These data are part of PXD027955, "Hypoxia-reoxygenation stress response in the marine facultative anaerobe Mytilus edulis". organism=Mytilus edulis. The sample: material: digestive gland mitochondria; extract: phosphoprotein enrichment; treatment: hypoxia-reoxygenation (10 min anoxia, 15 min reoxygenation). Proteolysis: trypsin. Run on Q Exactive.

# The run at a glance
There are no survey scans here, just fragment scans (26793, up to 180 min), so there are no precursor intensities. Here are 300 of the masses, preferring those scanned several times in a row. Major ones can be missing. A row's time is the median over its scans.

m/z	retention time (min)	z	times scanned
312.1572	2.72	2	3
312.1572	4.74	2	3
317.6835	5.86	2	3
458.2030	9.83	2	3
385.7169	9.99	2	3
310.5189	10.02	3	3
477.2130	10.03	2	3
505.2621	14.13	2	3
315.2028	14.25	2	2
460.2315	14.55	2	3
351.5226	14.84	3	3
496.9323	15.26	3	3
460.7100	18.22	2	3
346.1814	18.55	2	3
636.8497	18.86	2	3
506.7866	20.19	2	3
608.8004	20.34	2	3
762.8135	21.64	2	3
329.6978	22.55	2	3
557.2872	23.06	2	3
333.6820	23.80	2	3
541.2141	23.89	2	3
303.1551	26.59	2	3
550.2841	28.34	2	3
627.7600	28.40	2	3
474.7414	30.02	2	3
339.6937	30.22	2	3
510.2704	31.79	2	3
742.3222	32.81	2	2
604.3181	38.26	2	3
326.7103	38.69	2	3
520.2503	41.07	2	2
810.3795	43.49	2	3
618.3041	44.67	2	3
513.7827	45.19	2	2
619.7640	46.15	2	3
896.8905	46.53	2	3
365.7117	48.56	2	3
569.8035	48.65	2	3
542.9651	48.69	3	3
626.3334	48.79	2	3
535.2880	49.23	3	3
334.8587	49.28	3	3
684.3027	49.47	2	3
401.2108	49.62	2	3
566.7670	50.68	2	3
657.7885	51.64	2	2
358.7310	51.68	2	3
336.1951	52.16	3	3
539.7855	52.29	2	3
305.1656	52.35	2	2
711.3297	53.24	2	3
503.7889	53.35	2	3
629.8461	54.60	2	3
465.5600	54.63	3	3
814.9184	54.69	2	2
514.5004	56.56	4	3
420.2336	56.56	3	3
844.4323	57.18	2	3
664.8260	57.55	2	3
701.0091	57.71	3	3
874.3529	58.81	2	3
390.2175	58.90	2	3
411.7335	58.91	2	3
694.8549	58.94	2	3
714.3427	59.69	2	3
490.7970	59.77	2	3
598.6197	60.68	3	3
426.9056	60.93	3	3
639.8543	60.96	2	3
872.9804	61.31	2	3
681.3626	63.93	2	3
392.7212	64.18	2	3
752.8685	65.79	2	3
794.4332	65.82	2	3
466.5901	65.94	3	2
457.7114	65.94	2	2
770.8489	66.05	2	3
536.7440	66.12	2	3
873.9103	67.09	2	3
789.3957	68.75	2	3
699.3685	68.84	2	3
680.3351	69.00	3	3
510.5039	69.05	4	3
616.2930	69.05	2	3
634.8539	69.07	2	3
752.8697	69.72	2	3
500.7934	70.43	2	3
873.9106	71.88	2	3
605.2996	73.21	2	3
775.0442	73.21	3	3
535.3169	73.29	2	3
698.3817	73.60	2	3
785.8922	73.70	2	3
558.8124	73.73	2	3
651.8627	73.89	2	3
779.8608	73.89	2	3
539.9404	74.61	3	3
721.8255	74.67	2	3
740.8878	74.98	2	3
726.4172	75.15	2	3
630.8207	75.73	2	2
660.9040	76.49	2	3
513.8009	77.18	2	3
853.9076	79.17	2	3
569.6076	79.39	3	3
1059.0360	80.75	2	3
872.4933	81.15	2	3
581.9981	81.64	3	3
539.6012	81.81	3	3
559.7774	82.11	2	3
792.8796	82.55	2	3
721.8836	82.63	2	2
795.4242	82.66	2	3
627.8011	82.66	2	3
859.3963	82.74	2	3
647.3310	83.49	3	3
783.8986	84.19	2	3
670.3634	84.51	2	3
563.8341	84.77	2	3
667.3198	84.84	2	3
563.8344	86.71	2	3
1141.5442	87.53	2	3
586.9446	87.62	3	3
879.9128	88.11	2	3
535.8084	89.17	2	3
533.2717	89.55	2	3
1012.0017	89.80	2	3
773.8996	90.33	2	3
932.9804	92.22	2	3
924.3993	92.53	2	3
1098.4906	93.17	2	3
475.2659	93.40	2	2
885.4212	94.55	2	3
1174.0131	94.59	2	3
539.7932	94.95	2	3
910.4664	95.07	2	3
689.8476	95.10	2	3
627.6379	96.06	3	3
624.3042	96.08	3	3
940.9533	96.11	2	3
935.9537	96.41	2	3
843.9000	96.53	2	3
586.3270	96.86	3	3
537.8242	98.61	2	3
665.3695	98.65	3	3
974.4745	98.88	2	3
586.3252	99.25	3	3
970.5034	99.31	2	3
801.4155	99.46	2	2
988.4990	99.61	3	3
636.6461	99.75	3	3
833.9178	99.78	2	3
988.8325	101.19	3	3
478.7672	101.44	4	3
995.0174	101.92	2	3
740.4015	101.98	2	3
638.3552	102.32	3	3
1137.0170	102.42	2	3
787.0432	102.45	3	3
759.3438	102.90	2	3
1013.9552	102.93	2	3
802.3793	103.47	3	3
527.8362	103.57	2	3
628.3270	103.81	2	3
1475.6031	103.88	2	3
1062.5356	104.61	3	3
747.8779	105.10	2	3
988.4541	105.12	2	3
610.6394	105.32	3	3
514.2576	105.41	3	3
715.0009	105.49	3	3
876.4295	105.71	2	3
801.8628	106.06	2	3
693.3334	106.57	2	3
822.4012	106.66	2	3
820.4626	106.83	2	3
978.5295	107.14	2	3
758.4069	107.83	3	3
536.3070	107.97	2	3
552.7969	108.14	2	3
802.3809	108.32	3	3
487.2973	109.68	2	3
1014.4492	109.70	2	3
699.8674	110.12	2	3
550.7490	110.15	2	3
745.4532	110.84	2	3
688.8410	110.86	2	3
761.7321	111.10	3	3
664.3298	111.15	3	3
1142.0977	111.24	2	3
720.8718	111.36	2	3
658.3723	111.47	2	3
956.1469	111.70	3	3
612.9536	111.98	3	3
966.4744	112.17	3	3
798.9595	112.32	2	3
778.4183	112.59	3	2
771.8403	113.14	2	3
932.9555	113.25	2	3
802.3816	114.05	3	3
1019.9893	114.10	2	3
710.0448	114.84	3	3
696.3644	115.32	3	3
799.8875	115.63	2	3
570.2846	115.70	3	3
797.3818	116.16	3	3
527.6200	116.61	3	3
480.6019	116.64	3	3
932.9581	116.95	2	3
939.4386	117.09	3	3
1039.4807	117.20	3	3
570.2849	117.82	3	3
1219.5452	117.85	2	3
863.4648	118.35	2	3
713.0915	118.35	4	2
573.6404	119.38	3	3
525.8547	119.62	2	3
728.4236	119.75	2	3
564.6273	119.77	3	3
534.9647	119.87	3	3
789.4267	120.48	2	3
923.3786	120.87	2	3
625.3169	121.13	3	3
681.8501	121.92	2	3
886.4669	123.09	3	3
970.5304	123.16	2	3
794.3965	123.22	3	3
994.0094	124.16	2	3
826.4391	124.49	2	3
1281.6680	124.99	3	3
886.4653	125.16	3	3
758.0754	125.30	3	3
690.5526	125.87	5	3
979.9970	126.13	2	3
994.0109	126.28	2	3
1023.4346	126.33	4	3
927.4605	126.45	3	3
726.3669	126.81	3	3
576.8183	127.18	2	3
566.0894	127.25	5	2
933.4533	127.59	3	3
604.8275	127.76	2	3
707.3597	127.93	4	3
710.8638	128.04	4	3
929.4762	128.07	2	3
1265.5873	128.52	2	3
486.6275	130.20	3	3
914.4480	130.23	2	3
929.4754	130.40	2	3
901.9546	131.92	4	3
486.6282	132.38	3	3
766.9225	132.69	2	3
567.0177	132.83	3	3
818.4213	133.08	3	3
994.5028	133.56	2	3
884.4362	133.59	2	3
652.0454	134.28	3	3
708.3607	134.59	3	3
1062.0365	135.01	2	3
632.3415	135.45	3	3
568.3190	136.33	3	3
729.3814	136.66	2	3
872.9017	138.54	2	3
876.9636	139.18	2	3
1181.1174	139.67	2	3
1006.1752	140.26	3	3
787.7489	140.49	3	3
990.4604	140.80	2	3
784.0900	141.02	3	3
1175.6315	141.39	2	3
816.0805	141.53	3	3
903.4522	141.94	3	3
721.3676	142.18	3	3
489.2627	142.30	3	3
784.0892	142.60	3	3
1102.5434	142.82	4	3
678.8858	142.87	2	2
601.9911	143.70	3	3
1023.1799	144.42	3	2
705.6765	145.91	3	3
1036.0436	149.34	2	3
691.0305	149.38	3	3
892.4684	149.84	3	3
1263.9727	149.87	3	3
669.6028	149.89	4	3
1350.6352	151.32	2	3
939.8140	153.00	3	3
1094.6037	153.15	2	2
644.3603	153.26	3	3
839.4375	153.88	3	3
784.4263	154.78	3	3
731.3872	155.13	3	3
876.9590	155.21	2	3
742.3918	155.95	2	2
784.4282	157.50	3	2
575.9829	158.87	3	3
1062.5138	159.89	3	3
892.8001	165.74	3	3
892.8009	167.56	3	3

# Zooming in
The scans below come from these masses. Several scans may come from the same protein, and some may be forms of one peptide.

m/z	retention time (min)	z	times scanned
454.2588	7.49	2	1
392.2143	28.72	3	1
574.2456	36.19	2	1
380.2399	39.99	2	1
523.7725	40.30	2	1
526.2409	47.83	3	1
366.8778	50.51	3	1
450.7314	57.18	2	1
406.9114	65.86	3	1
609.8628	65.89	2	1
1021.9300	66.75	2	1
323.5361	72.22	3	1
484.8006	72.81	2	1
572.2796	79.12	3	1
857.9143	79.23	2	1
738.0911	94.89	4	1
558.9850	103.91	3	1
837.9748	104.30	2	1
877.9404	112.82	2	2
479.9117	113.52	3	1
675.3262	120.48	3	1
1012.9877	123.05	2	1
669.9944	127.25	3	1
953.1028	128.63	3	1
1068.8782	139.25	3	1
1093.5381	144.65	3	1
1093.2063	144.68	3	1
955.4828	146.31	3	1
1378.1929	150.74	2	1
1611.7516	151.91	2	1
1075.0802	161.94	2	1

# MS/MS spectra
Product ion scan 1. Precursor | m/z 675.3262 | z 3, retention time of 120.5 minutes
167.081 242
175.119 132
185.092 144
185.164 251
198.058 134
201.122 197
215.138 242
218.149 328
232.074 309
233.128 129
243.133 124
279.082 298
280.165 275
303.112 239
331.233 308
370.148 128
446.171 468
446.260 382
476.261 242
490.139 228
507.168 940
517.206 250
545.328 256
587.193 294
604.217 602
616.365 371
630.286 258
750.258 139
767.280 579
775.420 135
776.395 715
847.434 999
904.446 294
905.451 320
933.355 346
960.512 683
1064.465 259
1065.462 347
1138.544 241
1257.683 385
Call: M[Oxidation]MNNPYPSILAC[Carbamidomethyl]AVDIAK
ID confidence: 70%
Close rivals: MM[Oxidation]NNPYPSILAC[Carbamidomethyl]AVDIAK, 30%
Localization is not certain.
Annotated peaks for the first candidate: y8 at 847.434 | b4 at 507.168 | y7 at 776.395 | y9 at 960.512 | b5 at 604.217 | b6 at 767.280 | internal C[Carbamidomethyl]AVD at 446.171 | y12 at 1257.683 | y4 at 446.260 | y6 at 616.365 | b8-H2O at 933.355 | y2 at 218.149 | internal AC[Carbamidomethyl] at 232.074 | y3 at 331.233 | b2 at 279.082 | b5-NH3 at 587.193 | b9 at 1064.465 | y5 at 545.328 | internal PS-H2O at 167.081 | internal AC[Carbamidomethyl]A at 303.112 | b4-NH3 at 490.139 | y2-NH3 at 201.122 | internal PS at 185.092 | b6-NH3 at 750.258

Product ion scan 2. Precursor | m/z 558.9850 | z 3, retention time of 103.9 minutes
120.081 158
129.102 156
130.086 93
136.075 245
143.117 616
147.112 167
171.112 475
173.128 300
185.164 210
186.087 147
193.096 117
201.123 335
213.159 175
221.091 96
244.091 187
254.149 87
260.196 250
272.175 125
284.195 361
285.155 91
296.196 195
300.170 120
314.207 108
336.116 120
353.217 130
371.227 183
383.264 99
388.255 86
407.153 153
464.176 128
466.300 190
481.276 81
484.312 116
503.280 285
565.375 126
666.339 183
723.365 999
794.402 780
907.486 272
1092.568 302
Call: AVLVTVGQLAGYDQIK
ID confidence: 99%
Annotated peaks: y6 at 723.365 | y7 at 794.402 | a2 at 143.117 | b2 at 171.112 | b3 at 284.195 | internal VT at 201.123 | y10 at 1092.568 | internal VT-CO at 173.128 | y4 at 503.280 | y8 at 907.486 | y2 at 260.196 | imm. Y at 136.075 | internal VL-CO at 185.164 | internal LVT-H2O at 296.196 | b5-H2O at 466.300 | internal DQ at 244.091 | y3-NH3 at 371.227 | y5 at 666.339 | internal VL at 213.159 | y1 at 147.112 | y1-H2O at 129.102 | internal YDQ at 407.153 | internal GQ at 186.087 | internal GYDQ at 464.176 | b6-H2O at 565.375 | internal GYD at 336.116 | internal GY-CO at 193.096 | b5 at 484.312 | internal LVT at 314.207 | b4 at 383.264 | internal GY at 221.091 | y1-NH3 at 130.086 | internal VGQ at 285.155 | y3 at 388.255

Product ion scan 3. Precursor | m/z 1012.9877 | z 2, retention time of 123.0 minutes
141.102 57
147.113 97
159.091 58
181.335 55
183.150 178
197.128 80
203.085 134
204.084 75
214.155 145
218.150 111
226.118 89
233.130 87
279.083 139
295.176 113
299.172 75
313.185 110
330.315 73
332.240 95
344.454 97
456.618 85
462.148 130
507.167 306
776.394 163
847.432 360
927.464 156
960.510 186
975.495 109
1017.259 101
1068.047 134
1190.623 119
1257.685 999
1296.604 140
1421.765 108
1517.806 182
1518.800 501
Call: MM[Oxidation]NNPYPSILAC[Carbamidomethyl]AVDIAK at M+1
ID confidence: 50%
Close rivals: M[Oxidation]MNNPYPSILAC[Carbamidomethyl]AVDIAK at M+1, 40%
Localization is not certain.
Annotated peaks for the first candidate: y12 at 1257.685 | y14 isotope at 1518.800 | y8 at 847.432 | b4 at 507.167 | y9 at 960.510 | y14 at 1517.806 | y7 at 776.394 | b2 at 279.083 | y2 at 218.150 | y1 at 147.113

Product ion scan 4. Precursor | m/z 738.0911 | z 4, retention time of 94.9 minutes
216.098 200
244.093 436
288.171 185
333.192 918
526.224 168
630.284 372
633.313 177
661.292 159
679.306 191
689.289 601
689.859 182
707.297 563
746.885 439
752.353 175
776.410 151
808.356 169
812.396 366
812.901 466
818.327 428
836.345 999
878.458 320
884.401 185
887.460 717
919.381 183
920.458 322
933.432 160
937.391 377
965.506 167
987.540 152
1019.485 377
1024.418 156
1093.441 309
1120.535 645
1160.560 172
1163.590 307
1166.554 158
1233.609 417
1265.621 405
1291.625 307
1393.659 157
Call: EEREYETSSNTMNIVSDRDNFVWK
ID confidence: 90%
Annotated peaks: b6 at 836.345 | y2 at 333.192 | b5-H2O at 689.289 | b5 at 707.297 | y13^2+ isotope at 812.901 | y12^2+ at 746.885 | b6-H2O at 818.327 | y10 at 1265.621 | b7 at 937.391 | y13^2+ at 812.396 | b9-H2O at 1093.441 | internal NT at 216.098 | a5 at 679.306 | b7-H2O at 919.381 | y11^2+ at 689.859 | y10^2+ at 633.313 | b4-H2O at 526.224 | y9 at 1166.554 | b8 at 1024.418

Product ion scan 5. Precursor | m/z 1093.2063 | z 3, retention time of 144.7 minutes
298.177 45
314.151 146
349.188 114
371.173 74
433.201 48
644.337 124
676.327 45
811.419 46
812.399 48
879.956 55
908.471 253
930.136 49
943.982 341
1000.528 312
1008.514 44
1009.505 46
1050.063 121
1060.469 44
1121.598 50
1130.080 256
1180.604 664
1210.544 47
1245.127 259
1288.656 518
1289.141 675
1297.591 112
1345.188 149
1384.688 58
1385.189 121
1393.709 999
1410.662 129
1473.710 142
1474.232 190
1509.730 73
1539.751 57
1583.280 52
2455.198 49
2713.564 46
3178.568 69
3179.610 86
Call: ISMC[Carbamidomethyl]PLSETC[Carbamidomethyl]VIAGTAGQVLVLQMEREER
ID confidence: 90%
Annotated peaks: y25^2+ at 1393.709 | y21^2+ at 1180.604 | y23^2+ at 1288.656 | y17^2+ at 943.982 | y18^2+ at 1000.528 | y22^2+ at 1245.127 | y20^2+ at 1130.080 | y16^2+ at 908.471 | y24^2+ at 1345.188 | b3-H2O at 314.151 | y26^2+ at 1473.710 | y25-NH3^2+ at 1385.189 | y19^2+ at 1050.063 | internal C[Carbamidomethyl]PL at 371.173 | y25-H2O^2+ at 1384.688 | y15^2+ at 879.956 | y3 at 433.201 | internal PLS at 298.177

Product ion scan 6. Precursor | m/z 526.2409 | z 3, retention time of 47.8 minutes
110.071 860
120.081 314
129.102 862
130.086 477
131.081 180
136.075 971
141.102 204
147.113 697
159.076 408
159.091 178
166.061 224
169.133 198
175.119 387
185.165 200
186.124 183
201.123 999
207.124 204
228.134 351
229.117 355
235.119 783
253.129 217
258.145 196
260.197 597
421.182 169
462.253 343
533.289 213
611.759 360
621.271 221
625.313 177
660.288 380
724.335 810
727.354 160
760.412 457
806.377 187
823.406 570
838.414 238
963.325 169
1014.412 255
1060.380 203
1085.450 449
Call: TGVPHADC[Carbamidomethyl]NYSDLK
ID confidence: 99%
Annotated peaks: internal DL-CO at 201.123 | imm. Y at 136.075 | y1-H2O at 129.102 | imm. H at 110.071 | internal PH at 235.119 | y1 at 147.113 | y2 at 260.197 | y1-NH3 at 130.086 | y9 at 1085.450 | b2 at 159.076 | y11^2+ at 660.288 | y10^2+ at 611.759 | internal DL at 229.117 | y4 at 462.253 | y8 at 1014.412 | internal PH-CO at 207.124 | b3 at 258.145 | a2 at 131.081 | y5 at 625.313 | internal PHAD at 421.182

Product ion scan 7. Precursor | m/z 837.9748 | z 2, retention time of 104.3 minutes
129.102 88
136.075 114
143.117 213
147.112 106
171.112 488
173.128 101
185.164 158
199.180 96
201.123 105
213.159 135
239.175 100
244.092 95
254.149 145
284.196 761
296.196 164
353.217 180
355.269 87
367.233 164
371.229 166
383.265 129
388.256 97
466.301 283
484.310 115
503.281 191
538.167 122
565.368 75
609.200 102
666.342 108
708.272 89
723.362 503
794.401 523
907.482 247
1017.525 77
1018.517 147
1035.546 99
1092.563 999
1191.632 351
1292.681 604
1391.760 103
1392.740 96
Same neutral mass as scan 2, at another charge and at about the same time. The peaks in common include scan 2's y1, y3, y4, y5, y6, y7, y8 and y10.
Call: AVLVTVGQLAGYDQIK
ID confidence: 99%
Annotated peaks: y10 at 1092.563 | b3 at 284.196 | y12 at 1292.681 | y7 at 794.401 | y6 at 723.362 | b2 at 171.112 | y11 at 1191.632 | b5-H2O at 466.301 | y8 at 907.482 | a2 at 143.117 | y4 at 503.281 | y3-NH3 at 371.229 | internal VL-CO at 185.164 | y9-NH3 at 1018.517 | internal VL at 213.159 | b4 at 383.265 | b5 at 484.310 | imm. Y at 136.075 | y5 at 666.342 | y1 at 147.112 | internal VT at 201.123 | y13 at 1391.760 | internal VT-CO at 173.128 | y9 at 1035.546 | y3 at 388.256 | internal DQ at 244.092 | y1-H2O at 129.102 | a4 at 355.269 | y9-H2O at 1017.525 | b6-H2O at 565.368

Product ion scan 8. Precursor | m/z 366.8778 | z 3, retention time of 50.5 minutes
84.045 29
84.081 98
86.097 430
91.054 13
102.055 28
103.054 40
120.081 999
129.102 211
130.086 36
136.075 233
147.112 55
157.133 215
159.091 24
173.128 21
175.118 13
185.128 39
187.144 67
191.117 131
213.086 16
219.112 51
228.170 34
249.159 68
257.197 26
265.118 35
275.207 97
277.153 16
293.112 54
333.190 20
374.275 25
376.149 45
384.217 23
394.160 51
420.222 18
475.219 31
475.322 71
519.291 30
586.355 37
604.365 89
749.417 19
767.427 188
Call: FAIYETVKK
ID confidence: 99%
Annotated peaks: imm. F at 120.081 | imm. L/I at 86.097 | imm. Y at 136.075 | internal AI-CO at 157.133 | y1-H2O at 129.102 | y6 at 767.427 | a2 at 191.117 | imm. K-NH3 at 84.081 | y2 at 275.207 | y5 at 604.365 | y4 at 475.322 | internal IY-CO at 249.159 | y1 at 147.112 | internal YE at 293.112 | b2 at 219.112 | internal YET at 394.160 | internal YET-H2O at 376.149 | internal AI at 185.128 | y5-H2O at 586.355 | y1-NH3 at 130.086 | internal YE-CO at 265.118 | internal VK at 228.170 | imm. E-H2O at 84.045 | imm. E at 102.055 | y2-H2O at 257.197 | y3 at 374.275 | y6^2+ at 384.217 | y6-H2O at 749.417 | internal IY at 277.153

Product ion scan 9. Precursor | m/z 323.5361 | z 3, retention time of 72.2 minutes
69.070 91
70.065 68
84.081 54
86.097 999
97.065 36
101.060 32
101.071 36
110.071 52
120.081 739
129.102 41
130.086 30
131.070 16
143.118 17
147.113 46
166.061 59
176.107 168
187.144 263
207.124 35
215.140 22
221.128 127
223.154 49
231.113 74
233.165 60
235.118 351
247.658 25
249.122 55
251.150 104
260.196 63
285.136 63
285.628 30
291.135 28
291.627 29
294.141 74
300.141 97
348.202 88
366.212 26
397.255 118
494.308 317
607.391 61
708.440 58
Call: IFTLPHLK
ID confidence: 99%
Annotated peaks: imm. L/I at 86.097 | imm. F at 120.081 | internal PH at 235.118 | y4 at 494.308 | internal TL-CO at 187.144 | internal FT-CO at 221.128 | y3 at 397.255 | internal HL at 251.150 | internal LPH at 348.202 | internal FT-H2O at 231.113 | imm. P at 70.065 | y2 at 260.196 | y5 at 607.391 | a2 at 233.165 | y6 at 708.440 | internal FT at 249.122 | imm. K-NH3 at 84.081 | imm. H at 110.071 | internal HL-CO at 223.154 | y1 at 147.113 | y1-H2O at 129.102 | internal PH-CO at 207.124 | y1-NH3 at 130.086 | y4^2+ at 247.658 | internal TL at 215.140

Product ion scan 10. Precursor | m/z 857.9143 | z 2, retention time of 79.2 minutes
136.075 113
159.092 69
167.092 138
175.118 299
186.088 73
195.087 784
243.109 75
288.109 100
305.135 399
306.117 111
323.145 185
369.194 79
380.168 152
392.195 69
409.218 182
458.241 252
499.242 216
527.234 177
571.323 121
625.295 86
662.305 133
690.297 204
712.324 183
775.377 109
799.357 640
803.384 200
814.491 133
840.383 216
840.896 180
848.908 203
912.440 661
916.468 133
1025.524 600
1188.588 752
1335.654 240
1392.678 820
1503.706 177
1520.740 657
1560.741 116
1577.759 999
Call: HGQGFYLLSSSEYAR
ID confidence: 99%
Annotated peaks: y14 at 1577.759 | y12 at 1392.678 | b2 at 195.087 | y10 at 1188.588 | y8 at 912.440 | y13 at 1520.740 | y7 at 799.357 | y9 at 1025.524 | b3-H2O at 305.135 | y1 at 175.118 | y11 at 1335.654 | a5 at 499.242 | b6 at 690.297 | prec-H2O^2+ at 848.908 | b7 at 803.384 | b3 at 323.145 | y6 at 712.324 | y3 at 409.218 | b5 at 527.234 | y13-NH3 at 1503.706 | b4 at 380.168 | a2 at 167.092 | a6 at 662.305 | b8 at 916.468 | y14-NH3 at 1560.741 | imm. Y at 136.075 | b3-NH3 at 306.117 | y5 at 625.295 | internal GQG at 243.109 | internal GQ at 186.088 | y3-NH3 at 392.195

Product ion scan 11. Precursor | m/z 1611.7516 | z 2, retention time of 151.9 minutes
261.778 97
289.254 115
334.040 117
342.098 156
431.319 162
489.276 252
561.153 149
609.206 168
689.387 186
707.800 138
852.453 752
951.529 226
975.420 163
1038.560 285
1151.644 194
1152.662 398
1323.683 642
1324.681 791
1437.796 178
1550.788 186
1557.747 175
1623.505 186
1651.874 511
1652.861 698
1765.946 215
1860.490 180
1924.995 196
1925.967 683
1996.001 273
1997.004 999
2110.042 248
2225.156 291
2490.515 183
Call: SDENYNEFDIAC[Carbamidomethyl]LTNLGDLSVYTVNSLR
ID confidence: 90%
Annotated peaks: y12 isotope at 1324.681 | y7 at 852.453 | y12 at 1323.683 | y15 at 1651.874 | y9 at 1038.560 | y18 at 1996.001 | y4 at 489.276 | y8 at 951.529 | y17 at 1924.995 | y10 at 1151.644 | y6 at 689.387 | y14 at 1550.788 | b5 at 609.206

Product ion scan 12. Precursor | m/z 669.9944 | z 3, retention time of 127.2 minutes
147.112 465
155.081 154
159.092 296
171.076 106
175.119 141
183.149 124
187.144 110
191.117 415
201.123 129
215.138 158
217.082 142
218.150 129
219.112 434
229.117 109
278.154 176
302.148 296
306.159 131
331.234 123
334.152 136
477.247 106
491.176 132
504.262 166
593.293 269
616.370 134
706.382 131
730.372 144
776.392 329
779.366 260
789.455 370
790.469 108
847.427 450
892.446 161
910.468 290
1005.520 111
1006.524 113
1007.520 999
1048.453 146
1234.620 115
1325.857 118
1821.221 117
Call: MMNNPYPSILAC[Carbamidomethyl]AVDIAK
ID confidence: 90%
Annotated peaks: y1 at 147.112 | y8 at 847.427 | y7 at 776.392 | b9 at 1048.453 | y6 at 616.370 | b4 at 491.176 | y2-NH3 at 201.123 | y2 at 218.150 | y3 at 331.234

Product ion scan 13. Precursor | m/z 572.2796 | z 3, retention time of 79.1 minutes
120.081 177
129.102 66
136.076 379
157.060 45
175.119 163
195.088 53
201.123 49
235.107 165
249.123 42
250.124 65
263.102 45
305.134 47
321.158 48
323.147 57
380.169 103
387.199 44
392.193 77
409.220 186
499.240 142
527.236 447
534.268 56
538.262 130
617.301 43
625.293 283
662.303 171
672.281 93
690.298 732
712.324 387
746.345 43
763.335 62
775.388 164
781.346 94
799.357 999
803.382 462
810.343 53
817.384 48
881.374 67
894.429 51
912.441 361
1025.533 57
Same neutral mass as scan 10, at another charge and at about the same time. Shared peaks include scan 10's b7, y1, y3, y5, y6, y7, y8 and y9.
Call: HGQGFYLLSSSEYAR
ID confidence: 99%
Annotated peaks: y7 at 799.357 | b6 at 690.298 | b7 at 803.382 | b5 at 527.236 | y6 at 712.324 | imm. Y at 136.076 | y8 at 912.441 | y5 at 625.293 | y3 at 409.220 | imm. F at 120.081 | a6 at 662.303 | internal YA at 235.107 | a7 at 775.388 | y1 at 175.119 | a5 at 499.240 | y4 at 538.262 | b4 at 380.169 | y7-H2O at 781.346 | y3-NH3 at 392.193 | y9 at 1025.533 | b3 at 323.147 | b2 at 195.088 | y8-H2O at 894.429 | internal LS at 201.123 | b3-H2O at 305.134

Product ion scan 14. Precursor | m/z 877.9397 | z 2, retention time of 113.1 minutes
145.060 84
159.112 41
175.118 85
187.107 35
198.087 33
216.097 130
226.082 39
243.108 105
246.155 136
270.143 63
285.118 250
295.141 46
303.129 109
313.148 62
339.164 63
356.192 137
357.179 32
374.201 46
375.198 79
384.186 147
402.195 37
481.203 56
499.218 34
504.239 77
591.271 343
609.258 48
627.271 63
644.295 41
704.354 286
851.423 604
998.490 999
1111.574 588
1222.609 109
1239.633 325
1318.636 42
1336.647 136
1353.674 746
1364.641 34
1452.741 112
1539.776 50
Call: SGASVNQLFFLSEEAR
ID confidence: 99%
Annotated peaks: y8 at 998.490 | y11 at 1353.674 | y7 at 851.423 | y9 at 1111.574 | y5 at 591.271 | y10 at 1239.633 | y6 at 704.354 | b4-H2O at 285.118 | b5-H2O at 384.186 | internal NQL at 356.192 | y2 at 246.155 | y11-NH3 at 1336.647 | b3 at 216.097 | y12 at 1452.741 | y10-NH3 at 1222.609 | b4 at 303.129 | internal NQ at 243.108 | y1 at 175.118 | b2 at 145.060 | y3 at 375.198 | y4 at 504.239 | b7-NH3 at 627.271 | y13 at 1539.776 | a5 at 374.201 | internal FF at 295.141 | internal SV-CO at 159.112 | b7 at 644.295 | b5 at 402.195 | internal SV at 187.107 | b6-NH3 at 499.218 | b3-H2O at 198.087

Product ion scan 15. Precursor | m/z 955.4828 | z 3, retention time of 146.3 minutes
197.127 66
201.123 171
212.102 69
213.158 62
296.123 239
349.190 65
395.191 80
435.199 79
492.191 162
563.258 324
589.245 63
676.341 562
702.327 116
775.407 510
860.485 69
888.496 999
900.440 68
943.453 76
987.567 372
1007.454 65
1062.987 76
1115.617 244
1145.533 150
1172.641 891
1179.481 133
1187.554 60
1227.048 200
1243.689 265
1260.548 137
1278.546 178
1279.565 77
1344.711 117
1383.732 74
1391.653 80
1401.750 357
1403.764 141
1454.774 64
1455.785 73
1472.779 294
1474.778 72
Call: ISMC[Carbamidomethyl]PLSETC[Carbamidomethyl]VIAGTAGQVLVLQMER at M+1
ID confidence: 99%
Annotated peaks: y7 at 888.496 | y10 at 1172.641 | y5 at 676.341 | y6 at 775.407 | y8 at 987.567 | y13 at 1401.750 | y4 at 563.258 | y14 at 1472.779 | y11 at 1243.689 | y9 at 1115.617 | b11 at 1278.546 | b2 at 201.123 | b4 at 492.191 | b11-H2O at 1260.548 | b10 at 1179.481 | y12 at 1344.711 | b6 at 702.327 | y3 at 435.199 | y13-H2O at 1383.732 | y14-H2O isotope at 1455.785 | y14-H2O at 1454.774 | b5 at 589.245 | internal VI at 213.158

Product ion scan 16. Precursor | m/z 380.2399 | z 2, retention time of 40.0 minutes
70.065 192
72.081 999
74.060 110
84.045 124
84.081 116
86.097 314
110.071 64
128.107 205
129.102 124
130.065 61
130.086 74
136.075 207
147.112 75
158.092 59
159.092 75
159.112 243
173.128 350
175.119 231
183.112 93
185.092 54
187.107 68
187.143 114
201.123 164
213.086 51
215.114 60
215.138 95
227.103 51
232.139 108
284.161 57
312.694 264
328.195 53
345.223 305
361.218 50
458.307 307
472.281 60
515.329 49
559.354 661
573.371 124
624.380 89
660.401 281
Call: VTTLIGR
ID confidence: 98%
Annotated peaks: imm. V at 72.081 | y5 at 559.354 | a2 at 173.128 | imm. L/I at 86.097 | y4 at 458.307 | y3 at 345.223 | y6 at 660.401 | y1 at 175.119 | b2 at 201.123 | internal TL-CO at 187.143 | imm. T at 74.060 | y2 at 232.139 | internal TL at 215.138 | b2-H2O at 183.112 | y2-NH3 at 215.114 | y1-NH3 at 158.092 | b3-H2O at 284.161 | y3-NH3 at 328.195

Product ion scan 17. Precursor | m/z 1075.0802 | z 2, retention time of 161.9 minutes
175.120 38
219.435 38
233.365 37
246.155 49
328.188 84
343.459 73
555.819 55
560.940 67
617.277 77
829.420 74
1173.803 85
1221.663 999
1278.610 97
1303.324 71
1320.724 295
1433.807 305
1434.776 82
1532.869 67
Call: SSDVLDVLVPILYFLNDAR
ID confidence: 90%
Annotated peaks: y10 at 1221.663 | y12 at 1433.807 | y11 at 1320.724 | internal DVL at 328.188 | b6 at 617.277 | b8 at 829.420 | y13 at 1532.869 | y2 at 246.155 | y1 at 175.120

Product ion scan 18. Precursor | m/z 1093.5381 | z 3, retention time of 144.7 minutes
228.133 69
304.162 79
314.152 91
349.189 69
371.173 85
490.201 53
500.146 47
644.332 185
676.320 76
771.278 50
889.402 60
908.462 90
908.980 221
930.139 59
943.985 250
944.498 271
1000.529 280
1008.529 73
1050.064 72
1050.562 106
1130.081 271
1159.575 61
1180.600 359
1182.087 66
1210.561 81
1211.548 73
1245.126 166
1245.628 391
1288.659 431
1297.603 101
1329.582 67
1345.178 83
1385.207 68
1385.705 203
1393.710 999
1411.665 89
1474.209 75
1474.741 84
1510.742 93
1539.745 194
Call: ISMC[Carbamidomethyl]PLSETC[Carbamidomethyl]VIAGTAGQVLVLQMEREER at M+1
ID confidence: 90%
Annotated peaks: y25^2+ at 1393.710 | y22^2+ isotope at 1245.628 | y21^2+ at 1180.600 | y18^2+ at 1000.529 | y20^2+ at 1130.081 | y17^2+ at 943.985 | y25-NH3^2+ isotope at 1385.705 | y22^2+ at 1245.126 | y19^2+ isotope at 1050.562 | b3-H2O at 314.152 | y16^2+ at 908.462 | internal C[Carbamidomethyl]PL at 371.173 | y24^2+ at 1345.178 | y2 at 304.162 | y19^2+ at 1050.064 | internal QV at 228.133 | y25-NH3^2+ at 1385.207

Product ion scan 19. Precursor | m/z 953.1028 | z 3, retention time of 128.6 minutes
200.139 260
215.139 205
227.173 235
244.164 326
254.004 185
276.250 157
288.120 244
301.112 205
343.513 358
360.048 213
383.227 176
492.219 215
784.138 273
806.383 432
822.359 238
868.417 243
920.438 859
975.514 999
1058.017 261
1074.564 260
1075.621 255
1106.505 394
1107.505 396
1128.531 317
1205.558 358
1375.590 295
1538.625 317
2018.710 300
Call: NGEEFMSAHIDGSYIVWNASDSTTPK at M+1
ID confidence: 90%
Annotated peaks: y9 at 920.438 | y8 at 806.383 | y10 isotope at 1107.505 | y10 at 1106.505 | y11 at 1205.558 | y2 at 244.164 | b14 at 1538.625 | b3 at 301.112

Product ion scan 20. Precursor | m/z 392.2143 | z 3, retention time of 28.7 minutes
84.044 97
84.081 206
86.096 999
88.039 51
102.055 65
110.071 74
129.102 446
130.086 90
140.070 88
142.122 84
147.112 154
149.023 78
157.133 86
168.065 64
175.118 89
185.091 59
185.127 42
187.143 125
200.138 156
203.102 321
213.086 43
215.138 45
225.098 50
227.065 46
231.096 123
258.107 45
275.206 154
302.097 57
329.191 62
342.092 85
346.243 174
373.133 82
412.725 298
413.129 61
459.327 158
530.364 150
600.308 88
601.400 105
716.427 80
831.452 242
Call: ITEDDAALAKK
ID confidence: 99%
Annotated peaks: imm. L/I at 86.096 | y1-H2O at 129.102 | internal TE-CO at 203.102 | y8 at 831.452 | imm. K-NH3 at 84.081 | y3 at 346.243 | y4 at 459.327 | internal AK at 200.138 | y1 at 147.112 | y2 at 275.206 | y5 at 530.364 | a2 at 187.143 | internal TE at 231.096 | y6 at 601.400 | imm. E-H2O at 84.044 | y1-NH3 at 130.086 | internal AL-CO at 157.133 | internal DDAA at 373.133 | y7 at 716.427 | imm. E at 102.055 | internal DDA at 302.097 | imm. D at 88.039 | internal DAA at 258.107 | b2 at 215.138 | internal TE-H2O at 213.086 | internal AL at 185.127

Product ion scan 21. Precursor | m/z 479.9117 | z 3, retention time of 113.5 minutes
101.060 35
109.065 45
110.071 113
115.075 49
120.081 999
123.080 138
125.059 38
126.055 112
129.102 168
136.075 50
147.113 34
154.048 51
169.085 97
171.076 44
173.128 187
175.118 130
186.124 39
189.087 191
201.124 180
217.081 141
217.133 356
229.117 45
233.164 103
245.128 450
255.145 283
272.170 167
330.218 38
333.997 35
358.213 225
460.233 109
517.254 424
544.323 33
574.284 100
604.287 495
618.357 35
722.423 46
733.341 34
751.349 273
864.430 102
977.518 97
Call: SEPFIIFSGGMPR
ID confidence: 99%
Annotated peaks: imm. F at 120.081 | y6 at 604.287 | internal PF at 245.128 | y5 at 517.254 | internal PF-CO at 217.133 | y2-NH3 at 255.145 | y7 at 751.349 | internal PFI at 358.213 | a2 at 189.087 | y2 at 272.170 | b2 at 217.081 | y1 at 175.118 | y4 at 460.233 | y8 at 864.430 | b5 at 574.284 | y9 at 977.518 | y7-H2O at 733.341

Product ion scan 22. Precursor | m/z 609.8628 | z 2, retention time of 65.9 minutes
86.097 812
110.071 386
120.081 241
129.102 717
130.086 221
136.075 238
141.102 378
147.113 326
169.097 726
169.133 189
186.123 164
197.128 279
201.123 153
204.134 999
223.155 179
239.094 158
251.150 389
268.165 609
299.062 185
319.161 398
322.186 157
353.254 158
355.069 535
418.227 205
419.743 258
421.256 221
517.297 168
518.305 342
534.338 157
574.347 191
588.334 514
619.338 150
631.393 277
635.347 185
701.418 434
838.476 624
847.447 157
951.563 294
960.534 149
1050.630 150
Call: APVIHIAVVDGK
ID confidence: 99%
Annotated peaks: y2 at 204.134 | imm. L/I at 86.097 | b2 at 169.097 | y1-H2O at 129.102 | y8 at 838.476 | b3 at 268.165 | y6 at 588.334 | y7 at 701.418 | y3 at 319.161 | internal IH at 251.150 | imm. H at 110.071 | a2 at 141.102 | b5 at 518.305 | y1 at 147.113 | y9 at 951.563 | internal PV at 197.128 | b6 at 631.393 | y8^2+ at 419.743 | y1-NH3 at 130.086 | internal HIAV at 421.256 | y4 at 418.227 | y11^2+ at 574.347 | internal PV-CO at 169.133 | internal IH-CO at 223.155 | y5 at 517.297 | y2-H2O at 186.123 | internal HIA at 322.186 | y10 at 1050.630

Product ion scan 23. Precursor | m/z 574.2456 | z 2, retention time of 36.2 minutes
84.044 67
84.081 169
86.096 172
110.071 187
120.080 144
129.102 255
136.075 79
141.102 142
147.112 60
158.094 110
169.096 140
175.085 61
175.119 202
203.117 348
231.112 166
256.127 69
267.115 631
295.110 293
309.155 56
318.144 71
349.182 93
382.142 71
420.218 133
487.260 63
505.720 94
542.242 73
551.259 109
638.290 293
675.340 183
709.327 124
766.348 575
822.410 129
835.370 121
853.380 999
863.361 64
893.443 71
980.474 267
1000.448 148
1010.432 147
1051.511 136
Call: M[Oxidation]FSGASMASSR
ID confidence: 99%
Annotated peaks: y9 at 853.380 | a2 at 267.115 | y8 at 766.348 | y6 at 638.290 | b2 at 295.110 | y1 at 175.119 | b2-CH4SO at 231.112 | y10 at 1000.448 | imm. F at 120.080 | y4 at 420.218 | y7 at 709.327 | y9-H2O at 835.370 | y1-NH3 at 158.094 | y5 at 551.259 | y3 at 349.182 | b3-CH4SO at 318.144 | b3 at 382.142

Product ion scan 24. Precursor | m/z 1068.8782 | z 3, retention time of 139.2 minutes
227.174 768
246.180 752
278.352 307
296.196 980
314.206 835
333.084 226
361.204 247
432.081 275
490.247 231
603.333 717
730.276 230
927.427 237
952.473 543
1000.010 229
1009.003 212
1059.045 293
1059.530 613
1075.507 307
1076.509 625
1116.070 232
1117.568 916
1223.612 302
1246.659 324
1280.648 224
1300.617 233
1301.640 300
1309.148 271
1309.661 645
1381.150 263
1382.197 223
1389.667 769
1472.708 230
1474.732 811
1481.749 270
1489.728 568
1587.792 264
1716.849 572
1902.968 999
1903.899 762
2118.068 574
Call: none found

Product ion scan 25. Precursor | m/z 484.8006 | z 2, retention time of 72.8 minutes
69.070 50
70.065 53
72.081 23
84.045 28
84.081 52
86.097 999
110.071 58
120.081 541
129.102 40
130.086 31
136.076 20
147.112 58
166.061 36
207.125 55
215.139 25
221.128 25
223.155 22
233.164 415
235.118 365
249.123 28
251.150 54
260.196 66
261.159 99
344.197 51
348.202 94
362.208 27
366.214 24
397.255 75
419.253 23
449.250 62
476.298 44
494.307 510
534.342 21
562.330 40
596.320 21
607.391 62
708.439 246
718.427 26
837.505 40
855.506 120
The same neutral mass as scan 9, in a different charge state. The peaks in common include scan 9's y1, y2, y3, y4, y5 and y6.
Call: IFTLPHLK
ID confidence: 99%
Annotated peaks: imm. L/I at 86.097 | imm. F at 120.081 | y4 at 494.307 | a2 at 233.164 | internal PH at 235.118 | y6 at 708.439 | y7 at 855.506 | b2 at 261.159 | internal LPH at 348.202 | y3 at 397.255 | y2 at 260.196 | internal TLPH at 449.250 | y5 at 607.391 | y1 at 147.112 | imm. H at 110.071 | internal PH-CO at 207.125 | internal HL at 251.150 | imm. P at 70.065 | imm. K-NH3 at 84.081 | b3-H2O at 344.197 | y4-H2O at 476.298 | y1-H2O at 129.102 | y1-NH3 at 130.086 | internal FT at 249.123 | b3 at 362.208 | internal TL at 215.139 | internal FT-CO at 221.128 | y7-H2O^2+ at 419.253 | internal HL-CO at 223.155

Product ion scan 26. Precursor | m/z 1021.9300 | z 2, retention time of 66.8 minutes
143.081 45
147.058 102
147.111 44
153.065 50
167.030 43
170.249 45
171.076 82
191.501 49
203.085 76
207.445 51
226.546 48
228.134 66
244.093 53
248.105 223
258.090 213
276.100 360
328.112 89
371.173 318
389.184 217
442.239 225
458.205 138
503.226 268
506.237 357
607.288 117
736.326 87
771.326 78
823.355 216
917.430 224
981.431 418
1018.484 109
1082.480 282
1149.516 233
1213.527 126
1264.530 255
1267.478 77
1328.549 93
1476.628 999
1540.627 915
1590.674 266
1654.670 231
Call: C[Propionamide]TLNPDDMTGTSETPM[Oxidation]SR
ID confidence: 70%
Annotated peaks: y14-CH4SO at 1476.628 | y14 at 1540.627 | y9 at 981.431 | b2 at 276.100 | y4 at 506.237 | b3-H2O at 371.173 | y10 at 1082.480 | b4 at 503.226 | y15-CH4SO at 1590.674 | y11-CH4SO at 1149.516 | y15 at 1654.670 | y4-CH4SO at 442.239 | y9-CH4SO at 917.430 | a2 at 248.105 | b3 at 389.184 | y7 at 823.355 | b2-H2O at 258.090 | y11 at 1213.527 | y5 at 607.288 | y10-CH4SO at 1018.484 | a1 at 147.058 | y12 at 1328.549 | internal PDD at 328.112 | y6 at 736.326 | internal LN at 228.134

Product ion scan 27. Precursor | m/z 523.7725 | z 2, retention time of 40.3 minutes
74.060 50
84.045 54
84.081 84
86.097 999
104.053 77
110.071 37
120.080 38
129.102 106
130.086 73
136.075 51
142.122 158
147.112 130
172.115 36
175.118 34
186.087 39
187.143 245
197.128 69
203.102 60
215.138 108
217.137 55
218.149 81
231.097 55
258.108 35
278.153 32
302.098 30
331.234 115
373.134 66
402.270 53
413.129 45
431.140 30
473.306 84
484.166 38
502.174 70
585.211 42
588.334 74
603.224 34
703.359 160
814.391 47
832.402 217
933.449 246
Relative to scan 20, the neutral mass is about 128.09 Da lighter. Shared peaks include scan 20's b2 and y1. Shifted by that mass: scan 20's y3 to 218.149 (y2 here), y4 to 331.234 (y3 here), y5 to 402.270 (y4 here), y6 to 473.306 (y5 here), y7 to 588.334 (y6 here).
Call: ITEDDAALAK
ID confidence: 99%
Annotated peaks: imm. L/I at 86.097 | y9 at 933.449 | a2 at 187.143 | y8 at 832.402 | y7 at 703.359 | y1 at 147.112 | y3 at 331.234 | b2 at 215.138 | y1-H2O at 129.102 | y5 at 473.306 | imm. K-NH3 at 84.081 | y2 at 218.149 | y6 at 588.334 | y1-NH3 at 130.086 | b2-H2O at 197.128 | internal DDAA at 373.134 | internal TE-CO at 203.102 | internal TE at 231.097 | imm. E-H2O at 84.045 | y4 at 402.270 | imm. T at 74.060 | y8-H2O at 814.391 | internal DAA at 258.108 | internal DDA at 302.098 | internal EDDA at 431.140

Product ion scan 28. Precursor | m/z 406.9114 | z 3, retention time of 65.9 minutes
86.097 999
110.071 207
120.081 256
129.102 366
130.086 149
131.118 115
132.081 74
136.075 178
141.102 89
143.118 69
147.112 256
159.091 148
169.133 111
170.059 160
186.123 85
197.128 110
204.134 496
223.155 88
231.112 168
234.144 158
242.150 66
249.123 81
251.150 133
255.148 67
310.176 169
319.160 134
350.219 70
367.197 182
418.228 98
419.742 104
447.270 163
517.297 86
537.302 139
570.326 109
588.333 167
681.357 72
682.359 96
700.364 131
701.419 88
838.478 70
The same neutral mass as scan 22, at another charge and at about the same time. Recurring here: scan 22's y2, y3, y4, y5, y6, y7, y8 and y8^2+.
Call: APVIHIAVVDGK
ID confidence: 99%
Annotated peaks: imm. L/I at 86.097 | y2 at 204.134 | y1-H2O at 129.102 | y1 at 147.112 | imm. H at 110.071 | y6 at 588.333 | internal PVIH at 447.270 | y1-NH3 at 130.086 | y3 at 319.160 | internal IH at 251.150 | internal PV-CO at 169.133 | internal PV at 197.128 | y6-H2O at 570.326 | y8^2+ at 419.742 | y4 at 418.228 | a2 at 141.102 | internal IH-CO at 223.155 | y7 at 701.419 | y5 at 517.297 | y2-H2O at 186.123 | y8 at 838.478 | internal VIH at 350.219

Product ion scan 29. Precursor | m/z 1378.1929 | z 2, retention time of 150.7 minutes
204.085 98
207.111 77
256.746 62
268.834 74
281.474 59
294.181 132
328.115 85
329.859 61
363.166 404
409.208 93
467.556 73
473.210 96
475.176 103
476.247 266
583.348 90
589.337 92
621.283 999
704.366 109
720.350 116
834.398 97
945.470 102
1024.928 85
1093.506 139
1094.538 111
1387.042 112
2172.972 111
Call: SFQLLDQIIYQDVVMQNVPDDFK
ID confidence: 90%
Annotated peaks: y5 at 621.283 | b3 at 363.166 | b4 at 476.247 | y9 at 1093.506 | y2 at 294.181 | y6 at 720.350 | b6 at 704.366 | y7 at 834.398 | y3 at 409.208 | b5 at 589.337 | internal PDD at 328.115 | a2 at 207.111

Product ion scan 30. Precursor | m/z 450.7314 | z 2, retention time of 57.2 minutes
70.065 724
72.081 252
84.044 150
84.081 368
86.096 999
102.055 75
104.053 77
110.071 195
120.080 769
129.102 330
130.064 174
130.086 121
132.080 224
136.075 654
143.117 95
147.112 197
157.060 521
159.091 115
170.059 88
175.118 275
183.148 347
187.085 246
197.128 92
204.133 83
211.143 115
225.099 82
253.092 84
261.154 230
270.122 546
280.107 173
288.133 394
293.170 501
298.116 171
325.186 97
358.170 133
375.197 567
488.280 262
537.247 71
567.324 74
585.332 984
Call: EWPINGGK
ID confidence: 99%
Annotated peaks: imm. L/I at 86.096 | y6 at 585.332 | imm. P at 70.065 | y4 at 375.197 | y6^2+ at 293.170 | a2 at 288.133 | imm. K-NH3 at 84.081 | internal PI-CO at 183.148 | y1-H2O at 129.102 | y5 at 488.280 | y3 at 261.154 | y1 at 147.112 | b2-H2O at 298.116 | imm. E-H2O at 84.044 | y4-NH3 at 358.170 | y1-NH3 at 130.086 | imm. W at 159.091 | internal PI at 211.143 | internal PIN at 325.186 | y2 at 204.133 | a1 at 102.055

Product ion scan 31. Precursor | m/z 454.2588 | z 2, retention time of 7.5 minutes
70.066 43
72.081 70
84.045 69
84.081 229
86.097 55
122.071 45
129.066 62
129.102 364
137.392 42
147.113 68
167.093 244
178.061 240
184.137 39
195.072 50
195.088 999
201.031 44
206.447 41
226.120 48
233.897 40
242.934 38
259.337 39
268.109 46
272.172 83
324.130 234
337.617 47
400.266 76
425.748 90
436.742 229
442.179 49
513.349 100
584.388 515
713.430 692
Call: GHEALKPR
ID confidence: 99%
Annotated peaks: b2 at 195.088 | y6 at 713.430 | y5 at 584.388 | a2 at 167.093 | b3 at 324.130 | imm. K-NH3 at 84.081 | y4 at 513.349 | y7^2+ at 425.748 | y2 at 272.172 | y3 at 400.266 | imm. E-H2O at 84.045 | imm. L/I at 86.097 | imm. P at 70.066

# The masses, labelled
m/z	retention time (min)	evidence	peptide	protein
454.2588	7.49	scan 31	GHEALKPR	LLGL (A0A8S3PRL2)
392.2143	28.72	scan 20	ITEDDAALAKK	LLGL (A0A8S3PRL2)
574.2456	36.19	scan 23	M[Oxidation]FSGASMASSR	Protein HID1,Mitochondrial dicarboxylate carrier,Mitochondrial dicarboxylate transporter (A0A8S3TBQ1)
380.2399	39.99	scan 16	VTTLIGR	Protein HID1,Mitochondrial dicarboxylate carrier,Mitochondrial dicarboxylate transporter (A0A8S3TBQ1)
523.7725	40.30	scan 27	ITEDDAALAK	LLGL (A0A8S3PRL2)
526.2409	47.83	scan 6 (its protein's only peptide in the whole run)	TGVPHADC[Carbamidomethyl]NYSDLK	Methionine--tRNA ligase, mitochondrial (A0A8S3V6V6) (rests on one peptide)
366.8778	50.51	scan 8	FAIYETVKK	Protein HID1,Mitochondrial dicarboxylate carrier,Mitochondrial dicarboxylate transporter (A0A8S3TBQ1)
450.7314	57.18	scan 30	EWPINGGK	LLGL (A0A8S3PRL2)
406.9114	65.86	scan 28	APVIHIAVVDGK	LLGL (A0A8S3PRL2)
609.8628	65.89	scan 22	APVIHIAVVDGK	LLGL (A0A8S3PRL2)
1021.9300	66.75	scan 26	C[Propionamide]TLNPDDMTGTSETPM[Oxidation]SR (uncertain)	LLGL (A0A8S3PRL2), if the peptide is right
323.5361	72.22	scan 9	IFTLPHLK	LLGL (A0A8S3PRL2)
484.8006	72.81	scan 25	IFTLPHLK	LLGL (A0A8S3PRL2)
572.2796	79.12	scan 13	HGQGFYLLSSSEYAR	LLGL (A0A8S3PRL2)
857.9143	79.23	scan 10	HGQGFYLLSSSEYAR	LLGL (A0A8S3PRL2)
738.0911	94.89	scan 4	EEREYETSSNTMNIVSDRDNFVWK	LLGL (A0A8S3PRL2)
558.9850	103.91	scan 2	AVLVTVGQLAGYDQIK	Protein HID1,Mitochondrial dicarboxylate carrier,Mitochondrial dicarboxylate transporter (A0A8S3TBQ1)
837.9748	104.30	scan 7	AVLVTVGQLAGYDQIK	Protein HID1,Mitochondrial dicarboxylate carrier,Mitochondrial dicarboxylate transporter (A0A8S3TBQ1)
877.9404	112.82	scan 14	SGASVNQLFFLSEEAR	LLGL (A0A8S3PRL2)
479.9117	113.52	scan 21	SEPFIIFSGGMPR	LLGL (A0A8S3PRL2)
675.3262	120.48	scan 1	M[Oxidation]MNNPYPSILAC[Carbamidomethyl]AVDIAK (site uncertain)	Protein HID1,Mitochondrial dicarboxylate carrier,Mitochondrial dicarboxylate transporter (A0A8S3TBQ1)
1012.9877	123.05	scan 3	MM[Oxidation]NNPYPSILAC[Carbamidomethyl]AVDIAK at M+1 (site uncertain)	Protein HID1,Mitochondrial dicarboxylate carrier,Mitochondrial dicarboxylate transporter (A0A8S3TBQ1)
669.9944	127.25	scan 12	MMNNPYPSILAC[Carbamidomethyl]AVDIAK	Protein HID1,Mitochondrial dicarboxylate carrier,Mitochondrial dicarboxylate transporter (A0A8S3TBQ1)
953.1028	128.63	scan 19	NGEEFMSAHIDGSYIVWNASDSTTPK at M+1	LLGL (A0A8S3PRL2)
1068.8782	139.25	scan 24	unlabelled	-
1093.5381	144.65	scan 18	ISMC[Carbamidomethyl]PLSETC[Carbamidomethyl]VIAGTAGQVLVLQMEREER at M+1	LLGL (A0A8S3PRL2)
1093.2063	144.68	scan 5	ISMC[Carbamidomethyl]PLSETC[Carbamidomethyl]VIAGTAGQVLVLQMEREER	LLGL (A0A8S3PRL2)
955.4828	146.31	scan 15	ISMC[Carbamidomethyl]PLSETC[Carbamidomethyl]VIAGTAGQVLVLQMER at M+1	LLGL (A0A8S3PRL2)
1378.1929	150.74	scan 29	SFQLLDQIIYQDVVMQNVPDDFK	a variant or close relative of LLGL (A0A8S3PRL2)
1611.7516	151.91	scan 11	SDENYNEFDIAC[Carbamidomethyl]LTNLGDLSVYTVNSLR	LLGL (A0A8S3PRL2)
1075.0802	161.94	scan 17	SSDVLDVLVPILYFLNDAR	Protein HID1,Mitochondrial dicarboxylate carrier,Mitochondrial dicarboxylate transporter (A0A8S3TBQ1)

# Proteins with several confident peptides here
- Scans 1, 2, 3, 7, 8, 12, 16, 17 and 23: 6 peptides of Protein HID1,Mitochondrial dicarboxylate carrier,Mitochondrial dicarboxylate transporter (MEDL_43904, A0A8S3TBQ1). These scans cover residues 46-52, 81-89, 161-187, 228-245 and 650-668 of its 1084 residues.
- Scans 4, 5, 9, 10, 11, 13, 14, 15, 18, 19, 20, 21, 22, 25, 27, 28, 29, 30 and 31: 15 peptides of LLGL (MEDL_1869, A0A8S3PRL2) or of its close relatives. Scan 26 may belong here too.